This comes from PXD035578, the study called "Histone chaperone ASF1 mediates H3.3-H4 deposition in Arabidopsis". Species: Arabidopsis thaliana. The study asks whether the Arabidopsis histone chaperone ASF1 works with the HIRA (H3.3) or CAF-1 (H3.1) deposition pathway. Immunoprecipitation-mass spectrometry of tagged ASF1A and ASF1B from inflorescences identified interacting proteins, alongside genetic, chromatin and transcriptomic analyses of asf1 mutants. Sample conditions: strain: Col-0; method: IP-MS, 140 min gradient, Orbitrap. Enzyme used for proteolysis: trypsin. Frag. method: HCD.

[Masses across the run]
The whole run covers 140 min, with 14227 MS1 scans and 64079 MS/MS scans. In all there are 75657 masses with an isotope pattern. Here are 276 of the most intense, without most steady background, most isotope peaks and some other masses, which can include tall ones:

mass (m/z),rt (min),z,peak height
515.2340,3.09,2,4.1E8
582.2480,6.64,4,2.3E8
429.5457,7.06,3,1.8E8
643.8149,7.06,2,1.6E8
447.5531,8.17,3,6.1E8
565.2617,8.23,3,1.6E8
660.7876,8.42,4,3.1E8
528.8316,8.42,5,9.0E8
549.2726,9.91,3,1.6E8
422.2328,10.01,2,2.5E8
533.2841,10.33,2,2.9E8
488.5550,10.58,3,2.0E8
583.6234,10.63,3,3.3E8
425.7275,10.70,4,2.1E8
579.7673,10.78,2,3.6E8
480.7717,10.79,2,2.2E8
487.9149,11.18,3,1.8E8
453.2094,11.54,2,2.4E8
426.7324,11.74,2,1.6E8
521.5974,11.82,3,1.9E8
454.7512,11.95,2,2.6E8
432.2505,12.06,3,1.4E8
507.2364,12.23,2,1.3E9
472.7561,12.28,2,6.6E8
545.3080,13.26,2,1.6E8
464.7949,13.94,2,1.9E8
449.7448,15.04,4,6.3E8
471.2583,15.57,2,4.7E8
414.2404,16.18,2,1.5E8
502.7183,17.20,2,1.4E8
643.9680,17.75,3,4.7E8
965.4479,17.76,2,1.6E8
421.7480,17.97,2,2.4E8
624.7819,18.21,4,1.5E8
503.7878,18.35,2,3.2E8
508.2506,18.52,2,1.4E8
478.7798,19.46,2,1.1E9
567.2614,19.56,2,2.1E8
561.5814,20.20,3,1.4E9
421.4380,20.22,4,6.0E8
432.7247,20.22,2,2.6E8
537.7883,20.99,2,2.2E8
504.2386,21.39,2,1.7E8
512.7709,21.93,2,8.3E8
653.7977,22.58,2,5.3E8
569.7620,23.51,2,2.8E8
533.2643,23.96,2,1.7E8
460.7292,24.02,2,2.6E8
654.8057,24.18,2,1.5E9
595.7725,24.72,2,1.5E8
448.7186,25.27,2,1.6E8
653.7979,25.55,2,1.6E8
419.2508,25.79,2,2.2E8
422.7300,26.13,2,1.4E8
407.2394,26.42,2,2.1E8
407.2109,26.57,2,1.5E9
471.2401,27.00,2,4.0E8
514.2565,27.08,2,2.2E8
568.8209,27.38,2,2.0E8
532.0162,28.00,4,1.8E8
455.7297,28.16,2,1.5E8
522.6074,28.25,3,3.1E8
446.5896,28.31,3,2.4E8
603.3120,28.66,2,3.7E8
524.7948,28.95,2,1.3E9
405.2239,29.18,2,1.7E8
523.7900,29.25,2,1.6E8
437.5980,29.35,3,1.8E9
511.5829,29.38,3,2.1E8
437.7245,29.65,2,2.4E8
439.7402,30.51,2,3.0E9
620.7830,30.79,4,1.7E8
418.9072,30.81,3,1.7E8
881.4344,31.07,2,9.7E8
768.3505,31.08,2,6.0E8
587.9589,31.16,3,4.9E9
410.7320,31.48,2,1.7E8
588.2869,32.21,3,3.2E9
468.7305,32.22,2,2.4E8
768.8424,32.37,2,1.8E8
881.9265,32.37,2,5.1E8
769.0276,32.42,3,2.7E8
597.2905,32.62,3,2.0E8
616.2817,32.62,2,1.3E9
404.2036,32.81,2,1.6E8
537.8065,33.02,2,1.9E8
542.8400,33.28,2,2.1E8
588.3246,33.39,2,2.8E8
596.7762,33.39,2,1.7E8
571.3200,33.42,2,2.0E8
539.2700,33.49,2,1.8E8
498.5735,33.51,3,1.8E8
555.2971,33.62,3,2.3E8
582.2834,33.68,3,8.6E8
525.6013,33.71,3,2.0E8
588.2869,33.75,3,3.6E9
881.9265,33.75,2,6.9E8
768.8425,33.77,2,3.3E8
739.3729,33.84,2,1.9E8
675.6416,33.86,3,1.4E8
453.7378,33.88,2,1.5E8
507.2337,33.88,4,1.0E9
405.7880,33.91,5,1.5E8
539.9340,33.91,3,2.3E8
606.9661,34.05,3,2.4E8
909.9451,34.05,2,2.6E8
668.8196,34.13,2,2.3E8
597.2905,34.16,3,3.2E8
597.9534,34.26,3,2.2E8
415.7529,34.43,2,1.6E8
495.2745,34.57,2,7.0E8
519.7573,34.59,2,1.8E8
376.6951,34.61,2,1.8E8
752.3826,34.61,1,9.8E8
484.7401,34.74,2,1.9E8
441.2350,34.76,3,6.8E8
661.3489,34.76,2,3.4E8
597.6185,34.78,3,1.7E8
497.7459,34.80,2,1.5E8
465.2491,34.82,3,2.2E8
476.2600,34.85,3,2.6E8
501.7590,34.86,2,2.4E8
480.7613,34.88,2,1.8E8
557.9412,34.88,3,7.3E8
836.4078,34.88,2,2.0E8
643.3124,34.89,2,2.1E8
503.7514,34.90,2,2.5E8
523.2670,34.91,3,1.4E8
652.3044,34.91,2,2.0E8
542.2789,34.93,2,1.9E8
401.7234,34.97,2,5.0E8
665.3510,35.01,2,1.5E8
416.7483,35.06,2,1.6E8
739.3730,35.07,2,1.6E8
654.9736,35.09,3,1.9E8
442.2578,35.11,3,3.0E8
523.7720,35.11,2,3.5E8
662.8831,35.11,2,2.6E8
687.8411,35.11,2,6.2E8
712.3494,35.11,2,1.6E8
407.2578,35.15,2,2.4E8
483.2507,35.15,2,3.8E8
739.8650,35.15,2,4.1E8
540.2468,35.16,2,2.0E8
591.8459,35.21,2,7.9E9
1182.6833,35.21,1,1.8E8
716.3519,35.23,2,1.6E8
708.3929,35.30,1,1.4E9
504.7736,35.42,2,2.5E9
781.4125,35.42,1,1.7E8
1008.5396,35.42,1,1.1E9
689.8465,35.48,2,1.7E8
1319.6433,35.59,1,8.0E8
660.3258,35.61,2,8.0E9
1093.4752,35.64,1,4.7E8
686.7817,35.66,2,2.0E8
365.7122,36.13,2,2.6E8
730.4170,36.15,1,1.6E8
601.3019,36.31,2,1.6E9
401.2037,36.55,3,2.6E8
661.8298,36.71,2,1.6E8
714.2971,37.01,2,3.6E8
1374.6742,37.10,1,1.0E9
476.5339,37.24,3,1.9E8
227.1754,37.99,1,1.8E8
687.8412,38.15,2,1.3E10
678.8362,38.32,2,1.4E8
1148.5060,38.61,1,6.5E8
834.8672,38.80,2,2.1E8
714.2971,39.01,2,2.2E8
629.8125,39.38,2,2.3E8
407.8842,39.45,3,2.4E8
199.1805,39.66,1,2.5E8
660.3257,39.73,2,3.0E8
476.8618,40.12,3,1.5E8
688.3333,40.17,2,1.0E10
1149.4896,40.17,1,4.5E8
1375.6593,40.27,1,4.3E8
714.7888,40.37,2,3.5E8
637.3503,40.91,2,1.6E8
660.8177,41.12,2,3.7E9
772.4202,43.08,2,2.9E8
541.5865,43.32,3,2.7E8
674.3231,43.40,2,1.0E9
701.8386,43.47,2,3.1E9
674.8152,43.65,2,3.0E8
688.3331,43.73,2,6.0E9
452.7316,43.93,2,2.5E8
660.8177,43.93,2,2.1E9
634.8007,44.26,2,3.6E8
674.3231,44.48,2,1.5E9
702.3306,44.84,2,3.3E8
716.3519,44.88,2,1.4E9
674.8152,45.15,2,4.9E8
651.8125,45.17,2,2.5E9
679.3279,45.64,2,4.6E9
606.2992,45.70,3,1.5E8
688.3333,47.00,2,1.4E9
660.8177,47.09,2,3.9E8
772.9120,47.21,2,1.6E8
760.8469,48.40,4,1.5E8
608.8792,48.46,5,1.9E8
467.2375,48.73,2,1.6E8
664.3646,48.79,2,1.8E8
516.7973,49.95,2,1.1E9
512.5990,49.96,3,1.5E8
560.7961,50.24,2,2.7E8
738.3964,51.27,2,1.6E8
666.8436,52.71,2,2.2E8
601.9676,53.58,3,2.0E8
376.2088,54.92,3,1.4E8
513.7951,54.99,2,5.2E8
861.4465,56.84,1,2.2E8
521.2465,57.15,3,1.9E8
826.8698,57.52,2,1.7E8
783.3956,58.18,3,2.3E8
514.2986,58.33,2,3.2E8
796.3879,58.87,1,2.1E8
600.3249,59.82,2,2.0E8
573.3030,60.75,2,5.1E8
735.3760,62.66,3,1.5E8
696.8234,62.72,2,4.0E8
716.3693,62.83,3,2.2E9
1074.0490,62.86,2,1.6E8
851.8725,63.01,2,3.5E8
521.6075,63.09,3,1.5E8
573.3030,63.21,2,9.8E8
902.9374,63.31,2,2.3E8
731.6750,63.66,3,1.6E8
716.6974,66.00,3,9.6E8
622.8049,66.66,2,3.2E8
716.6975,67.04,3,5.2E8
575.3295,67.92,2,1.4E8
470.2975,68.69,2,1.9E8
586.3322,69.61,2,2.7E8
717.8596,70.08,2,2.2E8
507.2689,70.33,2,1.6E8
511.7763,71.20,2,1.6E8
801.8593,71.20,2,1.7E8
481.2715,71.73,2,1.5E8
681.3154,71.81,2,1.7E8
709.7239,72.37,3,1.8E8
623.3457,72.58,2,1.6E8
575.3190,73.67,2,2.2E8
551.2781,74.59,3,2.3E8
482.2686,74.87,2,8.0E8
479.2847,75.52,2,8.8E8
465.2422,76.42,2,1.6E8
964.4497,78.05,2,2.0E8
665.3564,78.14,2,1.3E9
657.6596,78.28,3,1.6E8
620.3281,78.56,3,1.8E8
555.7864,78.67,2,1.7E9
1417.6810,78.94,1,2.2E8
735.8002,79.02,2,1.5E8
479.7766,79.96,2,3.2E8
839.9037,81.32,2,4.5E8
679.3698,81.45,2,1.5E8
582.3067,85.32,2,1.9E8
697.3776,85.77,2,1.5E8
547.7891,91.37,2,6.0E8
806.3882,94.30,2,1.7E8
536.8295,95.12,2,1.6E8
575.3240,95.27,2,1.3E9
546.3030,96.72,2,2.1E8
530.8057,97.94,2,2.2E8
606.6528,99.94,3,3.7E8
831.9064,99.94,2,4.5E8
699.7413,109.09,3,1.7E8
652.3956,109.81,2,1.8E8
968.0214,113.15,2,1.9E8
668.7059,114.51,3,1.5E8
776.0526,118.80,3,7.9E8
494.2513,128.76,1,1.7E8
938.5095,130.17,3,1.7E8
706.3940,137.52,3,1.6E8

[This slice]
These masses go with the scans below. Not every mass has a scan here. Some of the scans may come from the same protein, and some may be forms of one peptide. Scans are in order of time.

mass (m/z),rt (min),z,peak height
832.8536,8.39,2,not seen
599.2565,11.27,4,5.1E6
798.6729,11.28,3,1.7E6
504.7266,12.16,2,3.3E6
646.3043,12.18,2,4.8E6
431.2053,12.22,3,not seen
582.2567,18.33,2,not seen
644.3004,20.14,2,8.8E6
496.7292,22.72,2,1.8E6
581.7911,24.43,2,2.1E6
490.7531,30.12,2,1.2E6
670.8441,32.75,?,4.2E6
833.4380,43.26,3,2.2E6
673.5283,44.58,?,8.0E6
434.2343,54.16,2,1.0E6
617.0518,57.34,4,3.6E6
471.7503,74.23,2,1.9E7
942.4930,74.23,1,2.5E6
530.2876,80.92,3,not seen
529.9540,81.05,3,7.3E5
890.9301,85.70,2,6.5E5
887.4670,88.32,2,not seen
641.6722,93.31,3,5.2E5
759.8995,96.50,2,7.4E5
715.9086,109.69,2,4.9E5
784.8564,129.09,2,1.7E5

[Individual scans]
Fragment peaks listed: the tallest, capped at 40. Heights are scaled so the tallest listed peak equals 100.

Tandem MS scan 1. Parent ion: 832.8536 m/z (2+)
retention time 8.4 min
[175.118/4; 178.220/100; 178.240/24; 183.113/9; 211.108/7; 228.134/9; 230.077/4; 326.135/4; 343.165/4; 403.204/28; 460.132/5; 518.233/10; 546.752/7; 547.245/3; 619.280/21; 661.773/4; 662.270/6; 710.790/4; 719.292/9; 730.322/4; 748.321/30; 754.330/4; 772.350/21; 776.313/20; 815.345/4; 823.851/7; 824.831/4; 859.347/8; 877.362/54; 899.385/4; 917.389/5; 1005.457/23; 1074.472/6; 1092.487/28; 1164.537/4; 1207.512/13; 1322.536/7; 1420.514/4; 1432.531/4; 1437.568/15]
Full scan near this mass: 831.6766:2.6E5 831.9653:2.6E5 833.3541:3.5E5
Top candidate: LNDDDSKEETDNNR
Assignment confidence: 0.99
Protein: Surfeit locus protein 6 (AN1_LOCUS21330, A0A654FYJ4)
Peak assignments: 175.118 is y1; 211.108 is b2-NH3; 228.134 is b2; 230.077 is int ND; 326.135 is b3-NH3; 343.165 is b3; 403.204 is y3; 460.132 is int NDDD; 518.233 is y4; 546.752 is y9^2; 619.280 is y5; 661.773 is y11^2; 710.790 is y12-NH3^2; 719.292 is y12^2; 730.322 is y6-H2O; 748.321 is y6; 776.313 is y13^2; 823.851 is precursor-H2O^2; 859.347 is y7-H2O; 877.362 is y7; 899.385 is b8-H2O; 917.389 is b8; 1005.457 is y8; 1074.472 is y9-H2O; 1092.487 is y9; 1207.512 is y10; 1322.536 is y11; 1437.568 is y12

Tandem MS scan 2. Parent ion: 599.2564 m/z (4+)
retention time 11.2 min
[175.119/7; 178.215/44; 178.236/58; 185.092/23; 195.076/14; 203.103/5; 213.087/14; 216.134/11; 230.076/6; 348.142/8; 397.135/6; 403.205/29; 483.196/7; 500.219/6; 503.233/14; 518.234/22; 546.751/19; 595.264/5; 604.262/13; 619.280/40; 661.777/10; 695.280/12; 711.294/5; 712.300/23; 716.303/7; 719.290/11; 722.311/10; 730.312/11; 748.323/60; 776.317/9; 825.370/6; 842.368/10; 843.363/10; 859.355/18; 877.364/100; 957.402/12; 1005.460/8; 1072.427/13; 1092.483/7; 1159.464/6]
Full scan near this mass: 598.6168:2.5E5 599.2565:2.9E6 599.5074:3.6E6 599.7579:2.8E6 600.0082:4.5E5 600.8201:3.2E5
Against scan 1, this peptide measures about 729.30 Da heavier. Shared peaks include that scan's y6, y7, y8, y9, y9^2, y11^2, y12^2 and y13^2.
Top candidate: ETDNNRLNDDDSKEETDNNR
Assignment confidence: 0.99
Protein: Surfeit locus protein 6 (AN1_LOCUS21330, A0A654FYJ4)
Peak assignments: 175.119 is y1; 203.103 is a2; 213.087 is b2-H2O; 216.134 is int SK; 230.076 is int DN; 403.205 is y3; 500.219 is y4-H2O; 503.233 is y8^2; 518.234 is y4; 546.751 is y9^2; 595.264 is y10-H2O^2; 604.262 is y10^2; 619.280 is y5; 661.777 is y11^2; 695.280 is b12^2; 712.300 is b6-H2O; 719.290 is y12^2; 730.312 is b6; 748.323 is y6; 776.317 is y13^2; 859.355 is y7-H2O; 877.364 is y7; 1005.460 is y8; 1092.483 is y9

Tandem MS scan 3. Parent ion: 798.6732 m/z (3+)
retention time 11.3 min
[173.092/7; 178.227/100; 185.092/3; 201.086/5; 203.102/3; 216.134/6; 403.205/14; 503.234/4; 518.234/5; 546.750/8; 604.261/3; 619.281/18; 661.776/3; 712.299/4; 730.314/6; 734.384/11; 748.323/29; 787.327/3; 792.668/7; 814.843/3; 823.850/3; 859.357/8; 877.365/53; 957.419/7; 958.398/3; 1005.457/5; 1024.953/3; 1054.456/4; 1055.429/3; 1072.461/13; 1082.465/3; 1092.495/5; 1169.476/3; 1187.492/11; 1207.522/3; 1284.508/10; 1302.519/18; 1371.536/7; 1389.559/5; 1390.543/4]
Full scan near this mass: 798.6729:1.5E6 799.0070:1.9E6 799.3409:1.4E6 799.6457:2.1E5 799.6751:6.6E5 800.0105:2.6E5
Same neutral mass as scan 2, in a different charge state and at about the same time. Shared peaks include scan 2's y6, y7, y8, y8^2, y9, y9^2, y10^2 and y11^2.
Top candidate: ETDNNRLNDDDSKEETDNNR
Assignment confidence: 0.99
Protein: Surfeit locus protein 6 (AN1_LOCUS21330, A0A654FYJ4)
Peak assignments: 203.102 is a2; 216.134 is int SK; 403.205 is y3; 503.234 is y8^2; 518.234 is y4; 546.750 is y9^2; 604.261 is y10^2; 619.281 is y5; 661.776 is y11^2; 712.299 is b6-H2O; 730.314 is b6; 748.323 is y6; 792.668 is precursor-H2O^3; 814.843 is b14-H2O^2; 823.850 is b14^2; 859.357 is y7-H2O; 877.365 is y7; 1005.457 is y8; 1024.953 is y17^2; 1054.456 is b9-H2O; 1055.429 is b9-NH3; 1072.461 is b9; 1082.465 is y18^2; 1092.495 is y9; 1169.476 is b10-H2O; 1187.492 is b10; 1207.522 is y10; 1284.508 is b11-H2O; 1302.519 is b11; 1371.536 is b12-H2O; 1389.559 is b12

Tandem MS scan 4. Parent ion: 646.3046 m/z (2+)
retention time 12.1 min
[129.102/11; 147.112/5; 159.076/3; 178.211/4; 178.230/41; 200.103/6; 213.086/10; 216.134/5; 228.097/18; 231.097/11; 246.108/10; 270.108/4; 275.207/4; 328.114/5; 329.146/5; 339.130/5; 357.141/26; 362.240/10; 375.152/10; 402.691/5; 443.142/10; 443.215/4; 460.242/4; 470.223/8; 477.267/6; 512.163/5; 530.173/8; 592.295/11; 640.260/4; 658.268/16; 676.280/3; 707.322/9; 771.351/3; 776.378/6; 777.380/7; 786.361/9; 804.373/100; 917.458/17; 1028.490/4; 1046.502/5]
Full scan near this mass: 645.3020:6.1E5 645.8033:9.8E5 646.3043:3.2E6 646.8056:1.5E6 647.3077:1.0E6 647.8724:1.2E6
Top candidate: SGTELPDDDSKK
Assignment confidence: 0.99
Protein: Surfeit locus protein 6 (AN1_LOCUS21330, A0A654FYJ4)
Peak assignments: 129.102 is y1-H2O; 147.112 is y1; 159.076 is int GT; 213.086 is int PD; 216.134 is int SK; 228.097 is b3-H2O; 231.097 is int TE; 246.108 is b3; 275.207 is y2; 328.114 is int PDD; 357.141 is b4-H2O; 362.240 is y3; 375.152 is b4; 402.691 is y7^2; 443.142 is int PDDD; 460.242 is y4-NH3; 470.223 is b5-H2O; 477.267 is y4; 530.173 is int PDDDS; 592.295 is y5; 658.268 is int PDDDSK; 707.322 is y6; 786.361 is y7-H2O; 804.373 is y7; 917.458 is y8; 1028.490 is y9-H2O; 1046.502 is y9

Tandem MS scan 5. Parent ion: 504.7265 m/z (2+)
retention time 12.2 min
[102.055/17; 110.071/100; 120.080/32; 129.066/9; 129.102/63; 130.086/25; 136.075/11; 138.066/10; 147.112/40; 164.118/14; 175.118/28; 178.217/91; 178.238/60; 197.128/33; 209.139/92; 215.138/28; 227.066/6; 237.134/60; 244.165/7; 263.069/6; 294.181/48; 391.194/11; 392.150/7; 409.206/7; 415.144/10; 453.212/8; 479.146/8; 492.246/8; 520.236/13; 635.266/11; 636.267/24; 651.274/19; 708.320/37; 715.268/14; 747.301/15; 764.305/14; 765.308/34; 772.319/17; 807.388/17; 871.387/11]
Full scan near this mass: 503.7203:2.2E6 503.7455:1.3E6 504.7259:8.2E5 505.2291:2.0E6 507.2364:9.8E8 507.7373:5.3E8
Top candidate: HVSEM[+15.9949]DFK
Assignment confidence: 0.99
Protein: Surfeit locus protein 6 (AN1_LOCUS21330, A0A654FYJ4)
Peak assignments: 102.055 is Imm-E; 110.071 is Imm-H; 120.080 is Imm-F; 129.102 is y1-H2O; 130.086 is y1-NH3; 147.112 is y1; 209.139 is a2; 237.134 is b2; 263.069 is int M[+15.9949]D; 294.181 is y2; 391.194 is y3-H2O; 409.206 is y3; 453.212 is b4; 479.146 is int SEM[+15.9949]D; 492.246 is y4-CH4SO; 651.274 is b6-CH4SO; 708.320 is y6-CH4SO; 715.268 is b6; 772.319 is y6; 807.388 is y7-CH4SO; 871.387 is y7

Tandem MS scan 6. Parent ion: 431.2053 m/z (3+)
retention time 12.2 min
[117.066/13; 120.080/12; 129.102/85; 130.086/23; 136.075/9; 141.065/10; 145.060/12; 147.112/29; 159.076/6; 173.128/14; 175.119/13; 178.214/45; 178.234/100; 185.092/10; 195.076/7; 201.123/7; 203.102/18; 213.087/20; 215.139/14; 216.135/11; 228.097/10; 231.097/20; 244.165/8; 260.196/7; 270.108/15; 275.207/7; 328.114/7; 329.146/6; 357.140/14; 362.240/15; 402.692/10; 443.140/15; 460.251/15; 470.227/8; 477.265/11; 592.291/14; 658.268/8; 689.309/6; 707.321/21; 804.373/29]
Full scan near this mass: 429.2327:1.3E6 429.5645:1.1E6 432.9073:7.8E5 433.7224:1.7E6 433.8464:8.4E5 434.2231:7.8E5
The same neutral mass as scan 4, at another charge and at about the same time. Recurring here: that scan's y1, y2, y3, y4, y5, y6, y7 and y7^2.
Top candidate: SGTELPDDDSKK
Assignment confidence: 0.99
Protein: Surfeit locus protein 6 (AN1_LOCUS21330, A0A654FYJ4)
Peak assignments: 117.066 is a2; 129.102 is y1-H2O; 130.086 is y1-NH3; 145.060 is b2; 147.112 is y1; 228.097 is b3-H2O; 275.207 is y2; 328.114 is int PDD; 357.140 is b4-H2O; 362.240 is y3; 402.692 is y7^2; 443.140 is int PDDD; 470.227 is b5-H2O; 477.265 is y4; 592.291 is y5; 658.268 is int PDDDSK; 689.309 is y6-H2O; 707.321 is y6; 804.373 is y7

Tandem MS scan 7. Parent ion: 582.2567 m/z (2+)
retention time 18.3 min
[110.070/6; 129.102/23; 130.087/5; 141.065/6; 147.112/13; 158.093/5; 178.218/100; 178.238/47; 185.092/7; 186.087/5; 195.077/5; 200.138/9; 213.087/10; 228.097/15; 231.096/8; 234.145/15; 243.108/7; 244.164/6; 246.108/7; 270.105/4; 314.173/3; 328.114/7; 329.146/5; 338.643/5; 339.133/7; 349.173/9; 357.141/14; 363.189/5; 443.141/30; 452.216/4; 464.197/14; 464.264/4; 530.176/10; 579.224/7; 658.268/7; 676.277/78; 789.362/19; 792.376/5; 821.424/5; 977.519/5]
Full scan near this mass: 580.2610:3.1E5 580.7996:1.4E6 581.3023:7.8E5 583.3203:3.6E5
Against scan 6, this peptide measures about 128.10 Da lighter. Recurring here: that scan's y1. Moved by the same mass: that scan's y3 to 234.145 (y2 here), y4 to 349.173 (y3 here), y5 to 464.197 (y4 here), y6 to 579.224 (y5 here), y7 to 676.277 (y6 here).
Top candidate: SGTELPDDDSK
Assignment confidence: 0.99
Protein: Surfeit locus protein 6 (AN1_LOCUS21330, A0A654FYJ4)
Peak assignments: 129.102 is y1-H2O; 130.087 is y1-NH3; 147.112 is y1; 228.097 is b3-H2O; 234.145 is y2; 246.108 is b3; 328.114 is int PDD; 338.643 is y6^2; 349.173 is y3; 357.141 is b4-H2O; 443.141 is int PDDD; 464.197 is y4; 530.176 is int PDDDS; 579.224 is y5; 658.268 is y6-H2O; 676.277 is y6; 789.362 is y7

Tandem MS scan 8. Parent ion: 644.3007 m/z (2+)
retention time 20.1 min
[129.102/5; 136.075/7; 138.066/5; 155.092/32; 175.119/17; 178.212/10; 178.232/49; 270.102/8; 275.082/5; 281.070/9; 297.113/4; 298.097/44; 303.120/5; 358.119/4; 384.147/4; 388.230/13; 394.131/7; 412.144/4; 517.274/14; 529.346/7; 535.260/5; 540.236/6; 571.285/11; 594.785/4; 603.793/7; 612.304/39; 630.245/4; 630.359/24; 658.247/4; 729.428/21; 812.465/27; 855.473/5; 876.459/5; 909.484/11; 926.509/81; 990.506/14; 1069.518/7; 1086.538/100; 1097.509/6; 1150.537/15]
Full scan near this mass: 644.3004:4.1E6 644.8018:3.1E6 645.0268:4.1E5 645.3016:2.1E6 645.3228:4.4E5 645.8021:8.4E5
Top candidate: HC[+57.0215]NM[+15.9949]VLENVR
Assignment confidence: 0.99
Protein: snRNP core protein D2 (C24_LOCUS16545, A0A5S9XN75)
Peak assignments: 175.119 is y1; 270.102 is a2; 298.097 is b2; 384.147 is a3; 388.230 is y3; 394.131 is b3-H2O; 412.144 is b3; 517.274 is y4; 612.304 is precursor-CH4SO^2; 630.359 is y5; 658.247 is b5; 729.428 is y6; 812.465 is y7-CH4SO; 876.459 is y7; 926.509 is y8-CH4SO; 990.506 is y8; 1086.538 is y9-CH4SO; 1150.537 is y9

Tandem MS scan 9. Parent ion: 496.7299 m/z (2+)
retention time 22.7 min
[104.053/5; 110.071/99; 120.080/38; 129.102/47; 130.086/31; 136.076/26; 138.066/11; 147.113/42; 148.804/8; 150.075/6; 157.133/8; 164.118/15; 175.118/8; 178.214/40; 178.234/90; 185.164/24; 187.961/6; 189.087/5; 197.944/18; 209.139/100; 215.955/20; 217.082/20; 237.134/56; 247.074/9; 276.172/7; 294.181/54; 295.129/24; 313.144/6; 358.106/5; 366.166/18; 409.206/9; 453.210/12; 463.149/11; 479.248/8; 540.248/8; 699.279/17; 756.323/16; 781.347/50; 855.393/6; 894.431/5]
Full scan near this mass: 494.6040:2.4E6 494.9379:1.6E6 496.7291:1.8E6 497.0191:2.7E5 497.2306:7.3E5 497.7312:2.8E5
Compared with scan 5, the neutral mass is about 15.99 Da lighter. Recurring here: scan 5's b2, b4, y1, y2 and y3. Shifted by that mass: that scan's b6 to 699.279, y6 to 756.323, y7 to 855.393.
Top candidate: HVSEMDFK
Assignment confidence: 0.99
Protein: Surfeit locus protein 6 (AN1_LOCUS21330, A0A654FYJ4)
Peak assignments: 104.053 is Imm-M; 110.071 is Imm-H; 120.080 is Imm-F; 129.102 is y1-H2O; 130.086 is y1-NH3; 147.113 is y1; 189.087 is int SE-CO; 209.139 is a2; 217.082 is int SE; 237.134 is b2; 247.074 is int MD; 276.172 is y2-H2O; 294.181 is y2; 409.206 is y3; 453.210 is b4; 463.149 is int SEMD; 540.248 is y4; 699.279 is b6; 756.323 is y6; 855.393 is y7

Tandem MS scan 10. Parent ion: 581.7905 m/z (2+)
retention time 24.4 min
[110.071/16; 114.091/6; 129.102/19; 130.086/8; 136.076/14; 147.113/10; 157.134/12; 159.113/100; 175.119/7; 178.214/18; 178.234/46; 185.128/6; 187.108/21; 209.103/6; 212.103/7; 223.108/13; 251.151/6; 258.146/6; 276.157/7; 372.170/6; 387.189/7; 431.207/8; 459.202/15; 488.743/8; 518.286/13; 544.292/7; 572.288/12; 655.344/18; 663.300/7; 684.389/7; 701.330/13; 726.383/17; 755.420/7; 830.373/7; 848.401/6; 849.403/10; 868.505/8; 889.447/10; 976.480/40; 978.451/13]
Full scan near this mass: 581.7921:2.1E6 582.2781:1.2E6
Top candidate: SVSYAHLEEK
Assignment confidence: 0.99
Protein: Structural maintenance of chromosomes flexible hinge domain-containing protein GMI1 (GMI1, F4KFS5)
Peak assignments: 110.071 is Imm-H; 129.102 is y1-H2O; 130.086 is y1-NH3; 136.076 is Imm-Y; 147.113 is y1; 159.113 is a2; 187.108 is b2; 209.103 is int AH; 251.151 is int HL; 258.146 is y2-H2O; 276.157 is y2; 372.170 is int YAH; 387.189 is y3-H2O; 459.202 is int SYAH; 488.743 is y8^2; 518.286 is y4; 655.344 is y5; 726.383 is y6; 889.447 is y7; 976.480 is y8

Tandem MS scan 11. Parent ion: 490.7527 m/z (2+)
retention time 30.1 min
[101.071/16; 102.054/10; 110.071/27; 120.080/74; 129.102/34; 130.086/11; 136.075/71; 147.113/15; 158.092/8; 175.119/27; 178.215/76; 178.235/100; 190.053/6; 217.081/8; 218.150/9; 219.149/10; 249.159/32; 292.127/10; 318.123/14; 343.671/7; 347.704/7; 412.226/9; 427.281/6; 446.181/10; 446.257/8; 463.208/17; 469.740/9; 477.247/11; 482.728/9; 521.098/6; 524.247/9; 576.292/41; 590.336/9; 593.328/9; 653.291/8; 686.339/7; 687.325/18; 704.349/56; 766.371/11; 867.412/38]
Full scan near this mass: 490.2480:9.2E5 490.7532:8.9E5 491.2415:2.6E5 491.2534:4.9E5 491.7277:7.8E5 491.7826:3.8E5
Top candidate: IYQLQC[+57.0215]R
Assignment confidence: 0.98
Protein: Structural maintenance of chromosomes flexible hinge domain-containing protein GMI1 (GMI1, F4KFS5)
Peak assignments: 101.071 is Imm-Q; 136.075 is Imm-Y; 158.092 is y1-NH3; 175.119 is y1; 249.159 is a2; 318.123 is y2-NH3; 446.181 is y3-NH3; 463.208 is y3; 576.292 is y4; 687.325 is y5-NH3; 704.349 is y5; 867.412 is y6

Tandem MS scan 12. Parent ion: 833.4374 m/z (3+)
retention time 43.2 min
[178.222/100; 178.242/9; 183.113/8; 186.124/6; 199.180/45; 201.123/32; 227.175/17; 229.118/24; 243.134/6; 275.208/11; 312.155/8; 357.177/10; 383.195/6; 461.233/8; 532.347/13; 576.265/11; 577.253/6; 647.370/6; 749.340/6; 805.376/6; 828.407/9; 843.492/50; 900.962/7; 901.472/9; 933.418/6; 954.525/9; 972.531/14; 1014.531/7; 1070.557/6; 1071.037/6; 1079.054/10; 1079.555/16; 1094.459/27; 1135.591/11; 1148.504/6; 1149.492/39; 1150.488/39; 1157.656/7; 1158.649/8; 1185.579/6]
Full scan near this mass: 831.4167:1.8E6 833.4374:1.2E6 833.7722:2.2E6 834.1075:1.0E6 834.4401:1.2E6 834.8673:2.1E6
Top candidate: no confident match

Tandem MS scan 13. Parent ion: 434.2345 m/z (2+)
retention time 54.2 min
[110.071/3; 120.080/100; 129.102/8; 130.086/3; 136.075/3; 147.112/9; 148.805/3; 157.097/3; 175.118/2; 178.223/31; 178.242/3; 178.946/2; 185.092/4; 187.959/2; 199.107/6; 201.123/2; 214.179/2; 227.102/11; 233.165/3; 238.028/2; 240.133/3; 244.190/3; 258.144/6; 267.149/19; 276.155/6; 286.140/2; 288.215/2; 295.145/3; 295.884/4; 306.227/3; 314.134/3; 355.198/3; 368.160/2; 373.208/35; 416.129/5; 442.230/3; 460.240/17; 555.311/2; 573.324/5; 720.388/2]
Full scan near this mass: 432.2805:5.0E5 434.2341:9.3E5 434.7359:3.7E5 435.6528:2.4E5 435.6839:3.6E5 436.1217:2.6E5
Top candidate: FFISPEK
Assignment confidence: 0.99
Protein: H/ACA ribonucleoprotein complex subunit 1-like protein 2 (At5g18180, Q9FK53)
Peak assignments: 120.080 is Imm-F; 129.102 is y1-H2O; 130.086 is y1-NH3; 147.112 is y1; 157.097 is int SP-CO; 185.092 is int SP; 199.107 is int PE-CO; 201.123 is int IS; 227.102 is int PE; 258.144 is y2-H2O; 267.149 is a2; 276.155 is y2; 295.145 is b2; 314.134 is int SPE; 355.198 is y3-H2O; 373.208 is y3; 442.230 is y4-H2O; 460.240 is y4; 555.311 is y5-H2O; 573.324 is y5; 720.388 is y6

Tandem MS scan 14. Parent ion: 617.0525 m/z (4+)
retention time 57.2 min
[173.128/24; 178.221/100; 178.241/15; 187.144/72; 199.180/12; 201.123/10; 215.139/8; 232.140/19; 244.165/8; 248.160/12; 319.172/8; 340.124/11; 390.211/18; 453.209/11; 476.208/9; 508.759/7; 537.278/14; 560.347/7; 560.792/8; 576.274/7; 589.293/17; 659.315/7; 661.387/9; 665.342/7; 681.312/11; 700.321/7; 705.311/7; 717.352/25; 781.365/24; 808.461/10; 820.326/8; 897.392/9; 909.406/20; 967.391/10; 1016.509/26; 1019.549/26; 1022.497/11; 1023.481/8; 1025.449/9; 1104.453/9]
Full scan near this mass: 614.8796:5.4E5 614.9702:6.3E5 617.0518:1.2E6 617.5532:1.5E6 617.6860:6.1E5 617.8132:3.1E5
Top candidate: TLDTVHHDDFHQPNFTGAAITK
Assignment confidence: 0.90
Protein: Phospholipase D alpha 1 (PLDALPHA1, Q38882)
Peak assignments: 187.144 is a2; 215.139 is b2; 248.160 is y2; 453.209 is int DTVH; 560.347 is y6; 661.387 is y7; 808.461 is y8; 1019.549 is y10

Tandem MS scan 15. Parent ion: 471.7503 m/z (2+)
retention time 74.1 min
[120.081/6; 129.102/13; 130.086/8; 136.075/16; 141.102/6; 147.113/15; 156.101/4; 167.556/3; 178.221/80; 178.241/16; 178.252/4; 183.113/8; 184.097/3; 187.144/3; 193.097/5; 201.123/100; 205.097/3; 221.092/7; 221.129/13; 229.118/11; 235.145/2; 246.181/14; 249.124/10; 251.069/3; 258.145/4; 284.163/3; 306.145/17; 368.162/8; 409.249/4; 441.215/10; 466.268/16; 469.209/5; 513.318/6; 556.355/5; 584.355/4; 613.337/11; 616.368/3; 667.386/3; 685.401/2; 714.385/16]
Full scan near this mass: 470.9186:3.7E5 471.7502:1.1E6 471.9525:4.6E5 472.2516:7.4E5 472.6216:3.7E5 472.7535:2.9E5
Top candidate: DLTFGYVK
Assignment confidence: 0.99
Protein: Surfeit locus protein 6 (AN1_LOCUS21330, A0A654FYJ4)
Peak assignments: 120.081 is Imm-F; 129.102 is y1-H2O; 130.086 is y1-NH3; 136.075 is Imm-Y; 147.113 is y1; 193.097 is int GY-CO; 201.123 is a2; 205.097 is int FG; 221.092 is int GY; 221.129 is int TF-CO; 229.118 is b2; 246.181 is y2; 249.124 is int TF; 306.145 is int TFG; 368.162 is int FGY; 409.249 is y3; 466.268 is y4; 469.209 is int TFGY; 613.337 is y5; 714.385 is y6

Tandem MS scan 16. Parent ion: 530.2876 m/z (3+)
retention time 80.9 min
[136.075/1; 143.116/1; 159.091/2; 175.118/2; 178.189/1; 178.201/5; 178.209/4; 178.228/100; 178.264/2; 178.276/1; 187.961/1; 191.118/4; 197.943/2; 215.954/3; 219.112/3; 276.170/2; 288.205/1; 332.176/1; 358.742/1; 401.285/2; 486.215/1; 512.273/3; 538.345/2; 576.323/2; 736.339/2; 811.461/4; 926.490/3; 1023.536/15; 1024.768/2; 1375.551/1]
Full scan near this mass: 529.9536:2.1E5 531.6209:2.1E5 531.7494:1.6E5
Top candidate: FAAFKPDLC[+57.0215]HIIR picked at isotope +1
Assignment confidence: 0.99
Protein: Structural maintenance of chromosomes flexible hinge domain-containing protein GMI1 (GMI1, F4KFS5)
Peak assignments: 175.118 is y1; 191.118 is a2; 219.112 is b2; 288.205 is y2; 401.285 is y3; 512.273 is y8^2; 538.345 is y4; 576.323 is y9^2; 736.339 is int PDLC[+57.0215]HI; 811.461 is y6; 926.490 is y7; 1023.536 is y8

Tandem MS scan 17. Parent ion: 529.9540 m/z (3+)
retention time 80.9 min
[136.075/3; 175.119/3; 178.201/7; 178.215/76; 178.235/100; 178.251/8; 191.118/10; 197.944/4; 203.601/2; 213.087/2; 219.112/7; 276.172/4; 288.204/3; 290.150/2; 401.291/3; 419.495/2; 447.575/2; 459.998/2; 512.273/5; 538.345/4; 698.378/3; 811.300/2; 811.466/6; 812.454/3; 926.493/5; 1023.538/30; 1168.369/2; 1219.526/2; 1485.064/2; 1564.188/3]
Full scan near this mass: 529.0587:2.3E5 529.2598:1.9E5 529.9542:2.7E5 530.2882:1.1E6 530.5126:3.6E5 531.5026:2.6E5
Top candidate: FAAFKPDLC[+57.0215]HIIR
Assignment confidence: 0.99
Protein: Structural maintenance of chromosomes flexible hinge domain-containing protein GMI1 (GMI1, F4KFS5)
Peak assignments: 175.119 is y1; 191.118 is a2; 219.112 is b2; 288.204 is y2; 290.150 is b3; 401.291 is y3; 512.273 is y8^2; 538.345 is y4; 698.378 is y5; 811.466 is y6; 926.493 is y7; 1023.538 is y8

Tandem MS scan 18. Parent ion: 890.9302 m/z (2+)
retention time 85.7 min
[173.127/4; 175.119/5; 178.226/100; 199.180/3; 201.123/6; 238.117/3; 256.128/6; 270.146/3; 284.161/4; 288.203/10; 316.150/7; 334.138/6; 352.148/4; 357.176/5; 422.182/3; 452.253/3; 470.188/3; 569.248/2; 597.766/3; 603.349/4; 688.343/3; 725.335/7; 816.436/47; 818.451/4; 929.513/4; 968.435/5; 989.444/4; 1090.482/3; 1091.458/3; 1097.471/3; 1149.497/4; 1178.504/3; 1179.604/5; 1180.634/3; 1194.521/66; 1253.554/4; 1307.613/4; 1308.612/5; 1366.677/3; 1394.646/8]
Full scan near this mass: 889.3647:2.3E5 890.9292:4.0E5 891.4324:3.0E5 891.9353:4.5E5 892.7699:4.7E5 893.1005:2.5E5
Top candidate: VSSLSLPENEGVFSC[+57.0215]R
Assignment confidence: 0.99
Protein: Structural maintenance of chromosomes flexible hinge domain-containing protein GMI1 (GMI1, F4KFS5)
Peak assignments: 175.119 is y1; 256.128 is b3-H2O; 422.182 is y3; 470.188 is int PENE; 569.248 is y4; 597.766 is y10^2; 725.335 is y6; 968.435 is y8; 1097.471 is y9; 1194.521 is y10; 1307.613 is y11; 1308.612 is y11 isotope; 1394.646 is y12

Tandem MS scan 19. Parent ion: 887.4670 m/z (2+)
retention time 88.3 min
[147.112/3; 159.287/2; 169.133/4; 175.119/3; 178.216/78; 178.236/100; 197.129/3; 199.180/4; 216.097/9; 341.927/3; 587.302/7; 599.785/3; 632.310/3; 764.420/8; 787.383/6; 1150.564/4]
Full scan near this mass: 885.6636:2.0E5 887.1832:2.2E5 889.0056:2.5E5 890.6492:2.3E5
Top candidate: SQLPVVTYVAEPVDEK
Assignment confidence: 0.90
Protein: Protein IQ-DOMAIN 32 (IQD32, Q9FXI5)
Peak assignments: 147.112 is y1; 216.097 is b2; 587.302 is y5; 787.383 is y7; 1150.564 is y10

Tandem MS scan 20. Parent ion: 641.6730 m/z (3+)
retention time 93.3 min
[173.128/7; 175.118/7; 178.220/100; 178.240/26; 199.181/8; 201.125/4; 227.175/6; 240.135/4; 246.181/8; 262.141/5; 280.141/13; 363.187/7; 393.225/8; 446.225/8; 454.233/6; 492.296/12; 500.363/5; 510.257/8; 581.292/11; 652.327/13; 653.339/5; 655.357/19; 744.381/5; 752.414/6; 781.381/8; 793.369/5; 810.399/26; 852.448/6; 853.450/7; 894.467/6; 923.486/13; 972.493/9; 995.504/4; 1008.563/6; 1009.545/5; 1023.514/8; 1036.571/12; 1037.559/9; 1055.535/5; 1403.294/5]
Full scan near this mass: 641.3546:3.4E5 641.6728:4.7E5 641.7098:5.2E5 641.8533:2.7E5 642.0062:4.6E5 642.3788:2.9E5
Top candidate: AAHIVYPYGVTVAAFTDK
Assignment confidence: 0.99
Protein: hypothetical protein (AT9943_LOCUS3315, A0A7G2E0K4)
Peak assignments: 262.141 is y2; 280.141 is b3; 363.187 is y3; 393.225 is b4; 492.296 is b5; 510.257 is y4; 581.292 is y5; 652.327 is y6; 655.357 is b6; 752.414 is b7; 852.448 is y8; 972.493 is b9

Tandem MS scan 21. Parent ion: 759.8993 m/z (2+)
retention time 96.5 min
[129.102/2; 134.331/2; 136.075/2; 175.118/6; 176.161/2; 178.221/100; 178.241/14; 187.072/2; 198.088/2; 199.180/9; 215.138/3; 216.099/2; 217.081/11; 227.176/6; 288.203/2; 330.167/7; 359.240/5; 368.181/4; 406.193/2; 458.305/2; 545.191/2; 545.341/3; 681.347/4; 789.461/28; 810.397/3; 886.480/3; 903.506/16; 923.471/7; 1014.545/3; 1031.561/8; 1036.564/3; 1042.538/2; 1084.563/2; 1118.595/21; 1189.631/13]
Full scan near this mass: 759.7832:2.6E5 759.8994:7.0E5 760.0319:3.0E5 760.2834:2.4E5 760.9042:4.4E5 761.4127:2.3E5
Top candidate: TDLASQNPFSVALR
Assignment confidence: 0.99
Protein: Structural maintenance of chromosomes flexible hinge domain-containing protein GMI1 (GMI1, F4KFS5)
Peak assignments: 175.118 is y1; 198.088 is int SQ-H2O; 216.099 is int SQ; 217.081 is b2; 288.203 is y2; 330.167 is b3; 359.240 is y3; 458.305 is y4; 545.341 is y5; 789.461 is y7; 886.480 is y8-NH3; 903.506 is y8; 1014.545 is y9-NH3; 1031.561 is y9; 1118.595 is y10; 1189.631 is y11

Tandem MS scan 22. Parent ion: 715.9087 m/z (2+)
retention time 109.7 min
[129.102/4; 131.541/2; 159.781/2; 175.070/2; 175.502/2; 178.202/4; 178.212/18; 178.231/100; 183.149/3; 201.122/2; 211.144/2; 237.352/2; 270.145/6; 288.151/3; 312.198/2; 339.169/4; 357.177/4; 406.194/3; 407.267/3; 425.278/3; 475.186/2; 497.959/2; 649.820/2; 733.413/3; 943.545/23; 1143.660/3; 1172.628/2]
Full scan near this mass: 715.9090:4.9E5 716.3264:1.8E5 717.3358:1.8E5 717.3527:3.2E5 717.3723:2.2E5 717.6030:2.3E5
Top candidate: SSLSLPITIIDSGK
Assignment confidence: 0.90
Protein: Structural maintenance of chromosomes flexible hinge domain-containing protein GMI1 (GMI1, F4KFS5)
Peak assignments: 129.102 is y1-H2O; 175.070 is b2; 270.145 is b3-H2O; 288.151 is b3; 357.177 is b4-H2O; 406.194 is y4; 425.278 is int LPIT; 733.413 is y7; 943.545 is y9; 1143.660 is y11

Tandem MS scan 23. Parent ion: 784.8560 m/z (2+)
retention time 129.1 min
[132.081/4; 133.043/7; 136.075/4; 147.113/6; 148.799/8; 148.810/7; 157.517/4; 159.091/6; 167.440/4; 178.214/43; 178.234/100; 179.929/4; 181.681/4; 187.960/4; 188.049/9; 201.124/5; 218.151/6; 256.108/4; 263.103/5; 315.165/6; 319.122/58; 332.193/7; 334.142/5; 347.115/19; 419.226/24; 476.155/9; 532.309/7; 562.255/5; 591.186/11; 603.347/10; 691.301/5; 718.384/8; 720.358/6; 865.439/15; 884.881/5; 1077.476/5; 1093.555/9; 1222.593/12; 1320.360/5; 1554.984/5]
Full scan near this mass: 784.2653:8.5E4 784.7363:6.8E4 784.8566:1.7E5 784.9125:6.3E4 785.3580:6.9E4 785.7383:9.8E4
Top candidate: C[+57.0215]WEDIFDAISNAK
Assignment confidence: 0.99
Protein: Phospholipase D alpha 1 (PLDALPHA1, Q38882)
Peak assignments: 133.043 is a1; 147.113 is y1; 159.091 is Imm-W; 201.124 is y2-NH3; 218.151 is y2; 263.103 is int FD; 315.165 is y3-NH3; 319.122 is a2; 332.193 is y3; 334.142 is int FDA; 347.115 is b2; 419.226 is y4; 476.155 is b3; 532.309 is y5; 591.186 is b4; 603.347 is y6; 718.384 is y7; 865.439 is y8; 1093.555 is y10; 1222.593 is y11

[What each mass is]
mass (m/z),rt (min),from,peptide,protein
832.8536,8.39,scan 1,LNDDDSKEETDNNR,Surfeit locus protein 6 (A0A654FYJ4)
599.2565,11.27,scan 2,ETDNNRLNDDDSKEETDNNR,Surfeit locus protein 6 (A0A654FYJ4)
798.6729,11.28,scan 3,ETDNNRLNDDDSKEETDNNR,Surfeit locus protein 6 (A0A654FYJ4)
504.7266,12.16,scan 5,HVSEM[+15.9949]DFK,Surfeit locus protein 6 (A0A654FYJ4)
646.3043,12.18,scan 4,SGTELPDDDSKK,Surfeit locus protein 6 (A0A654FYJ4)
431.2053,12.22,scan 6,SGTELPDDDSKK,Surfeit locus protein 6 (A0A654FYJ4)
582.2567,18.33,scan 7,SGTELPDDDSK,Surfeit locus protein 6 (A0A654FYJ4)
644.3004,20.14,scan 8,HC[+57.0215]NM[+15.9949]VLENVR,snRNP core protein D2 (A0A5S9XN75)
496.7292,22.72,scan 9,HVSEMDFK,Surfeit locus protein 6 (A0A654FYJ4)
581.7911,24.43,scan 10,SVSYAHLEEK,GMI1
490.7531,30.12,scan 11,IYQLQC[+57.0215]R,GMI1
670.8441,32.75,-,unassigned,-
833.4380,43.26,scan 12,unassigned,-
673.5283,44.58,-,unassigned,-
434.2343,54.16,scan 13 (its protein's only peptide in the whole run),FFISPEK,At5g18180 (rests on one peptide)
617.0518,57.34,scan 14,TLDTVHHDDFHQPNFTGAAITK,PLDALPHA1
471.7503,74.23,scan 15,DLTFGYVK,Surfeit locus protein 6 (A0A654FYJ4)
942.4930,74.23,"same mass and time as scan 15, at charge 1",DLTFGYVK,Surfeit locus protein 6 (A0A654FYJ4)
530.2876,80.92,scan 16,FAAFKPDLC[+57.0215]HIIR picked at isotope +1,GMI1
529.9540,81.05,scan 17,FAAFKPDLC[+57.0215]HIIR,GMI1
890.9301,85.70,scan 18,VSSLSLPENEGVFSC[+57.0215]R,GMI1
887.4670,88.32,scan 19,SQLPVVTYVAEPVDEK,IQD32
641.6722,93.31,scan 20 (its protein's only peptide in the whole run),AAHIVYPYGVTVAAFTDK,hypothetical protein (A0A7G2E0K4) (rests on one peptide)
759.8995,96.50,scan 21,TDLASQNPFSVALR,GMI1
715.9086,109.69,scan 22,SSLSLPITIIDSGK,GMI1
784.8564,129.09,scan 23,C[+57.0215]WEDIFDAISNAK,PLDALPHA1

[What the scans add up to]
- Scans 1, 2, 3, 4, 5, 6, 7, 9 and 15: 6 peptides of Surfeit locus protein 6 (AN1_LOCUS21330, A0A654FYJ4). These scans cover residues 16-23, 126-157 and 236-243 of its 386 residues.
- Scans 10, 11, 16, 17, 18, 21 and 22: 6 peptides of Structural maintenance of chromosomes flexible hinge domain-containing protein GMI1 (GMI1, F4KFS5). These scans cover residues 98-110, 338-344, 520-533, 558-567, 693-706 and 1159-1174 of its 1598 residues.
- Scans 14 and 23: 2 peptides of Phospholipase D alpha 1 (PLDALPHA1, Q38882). These scans cover residues 211-223 and 377-398 of its 810 residues.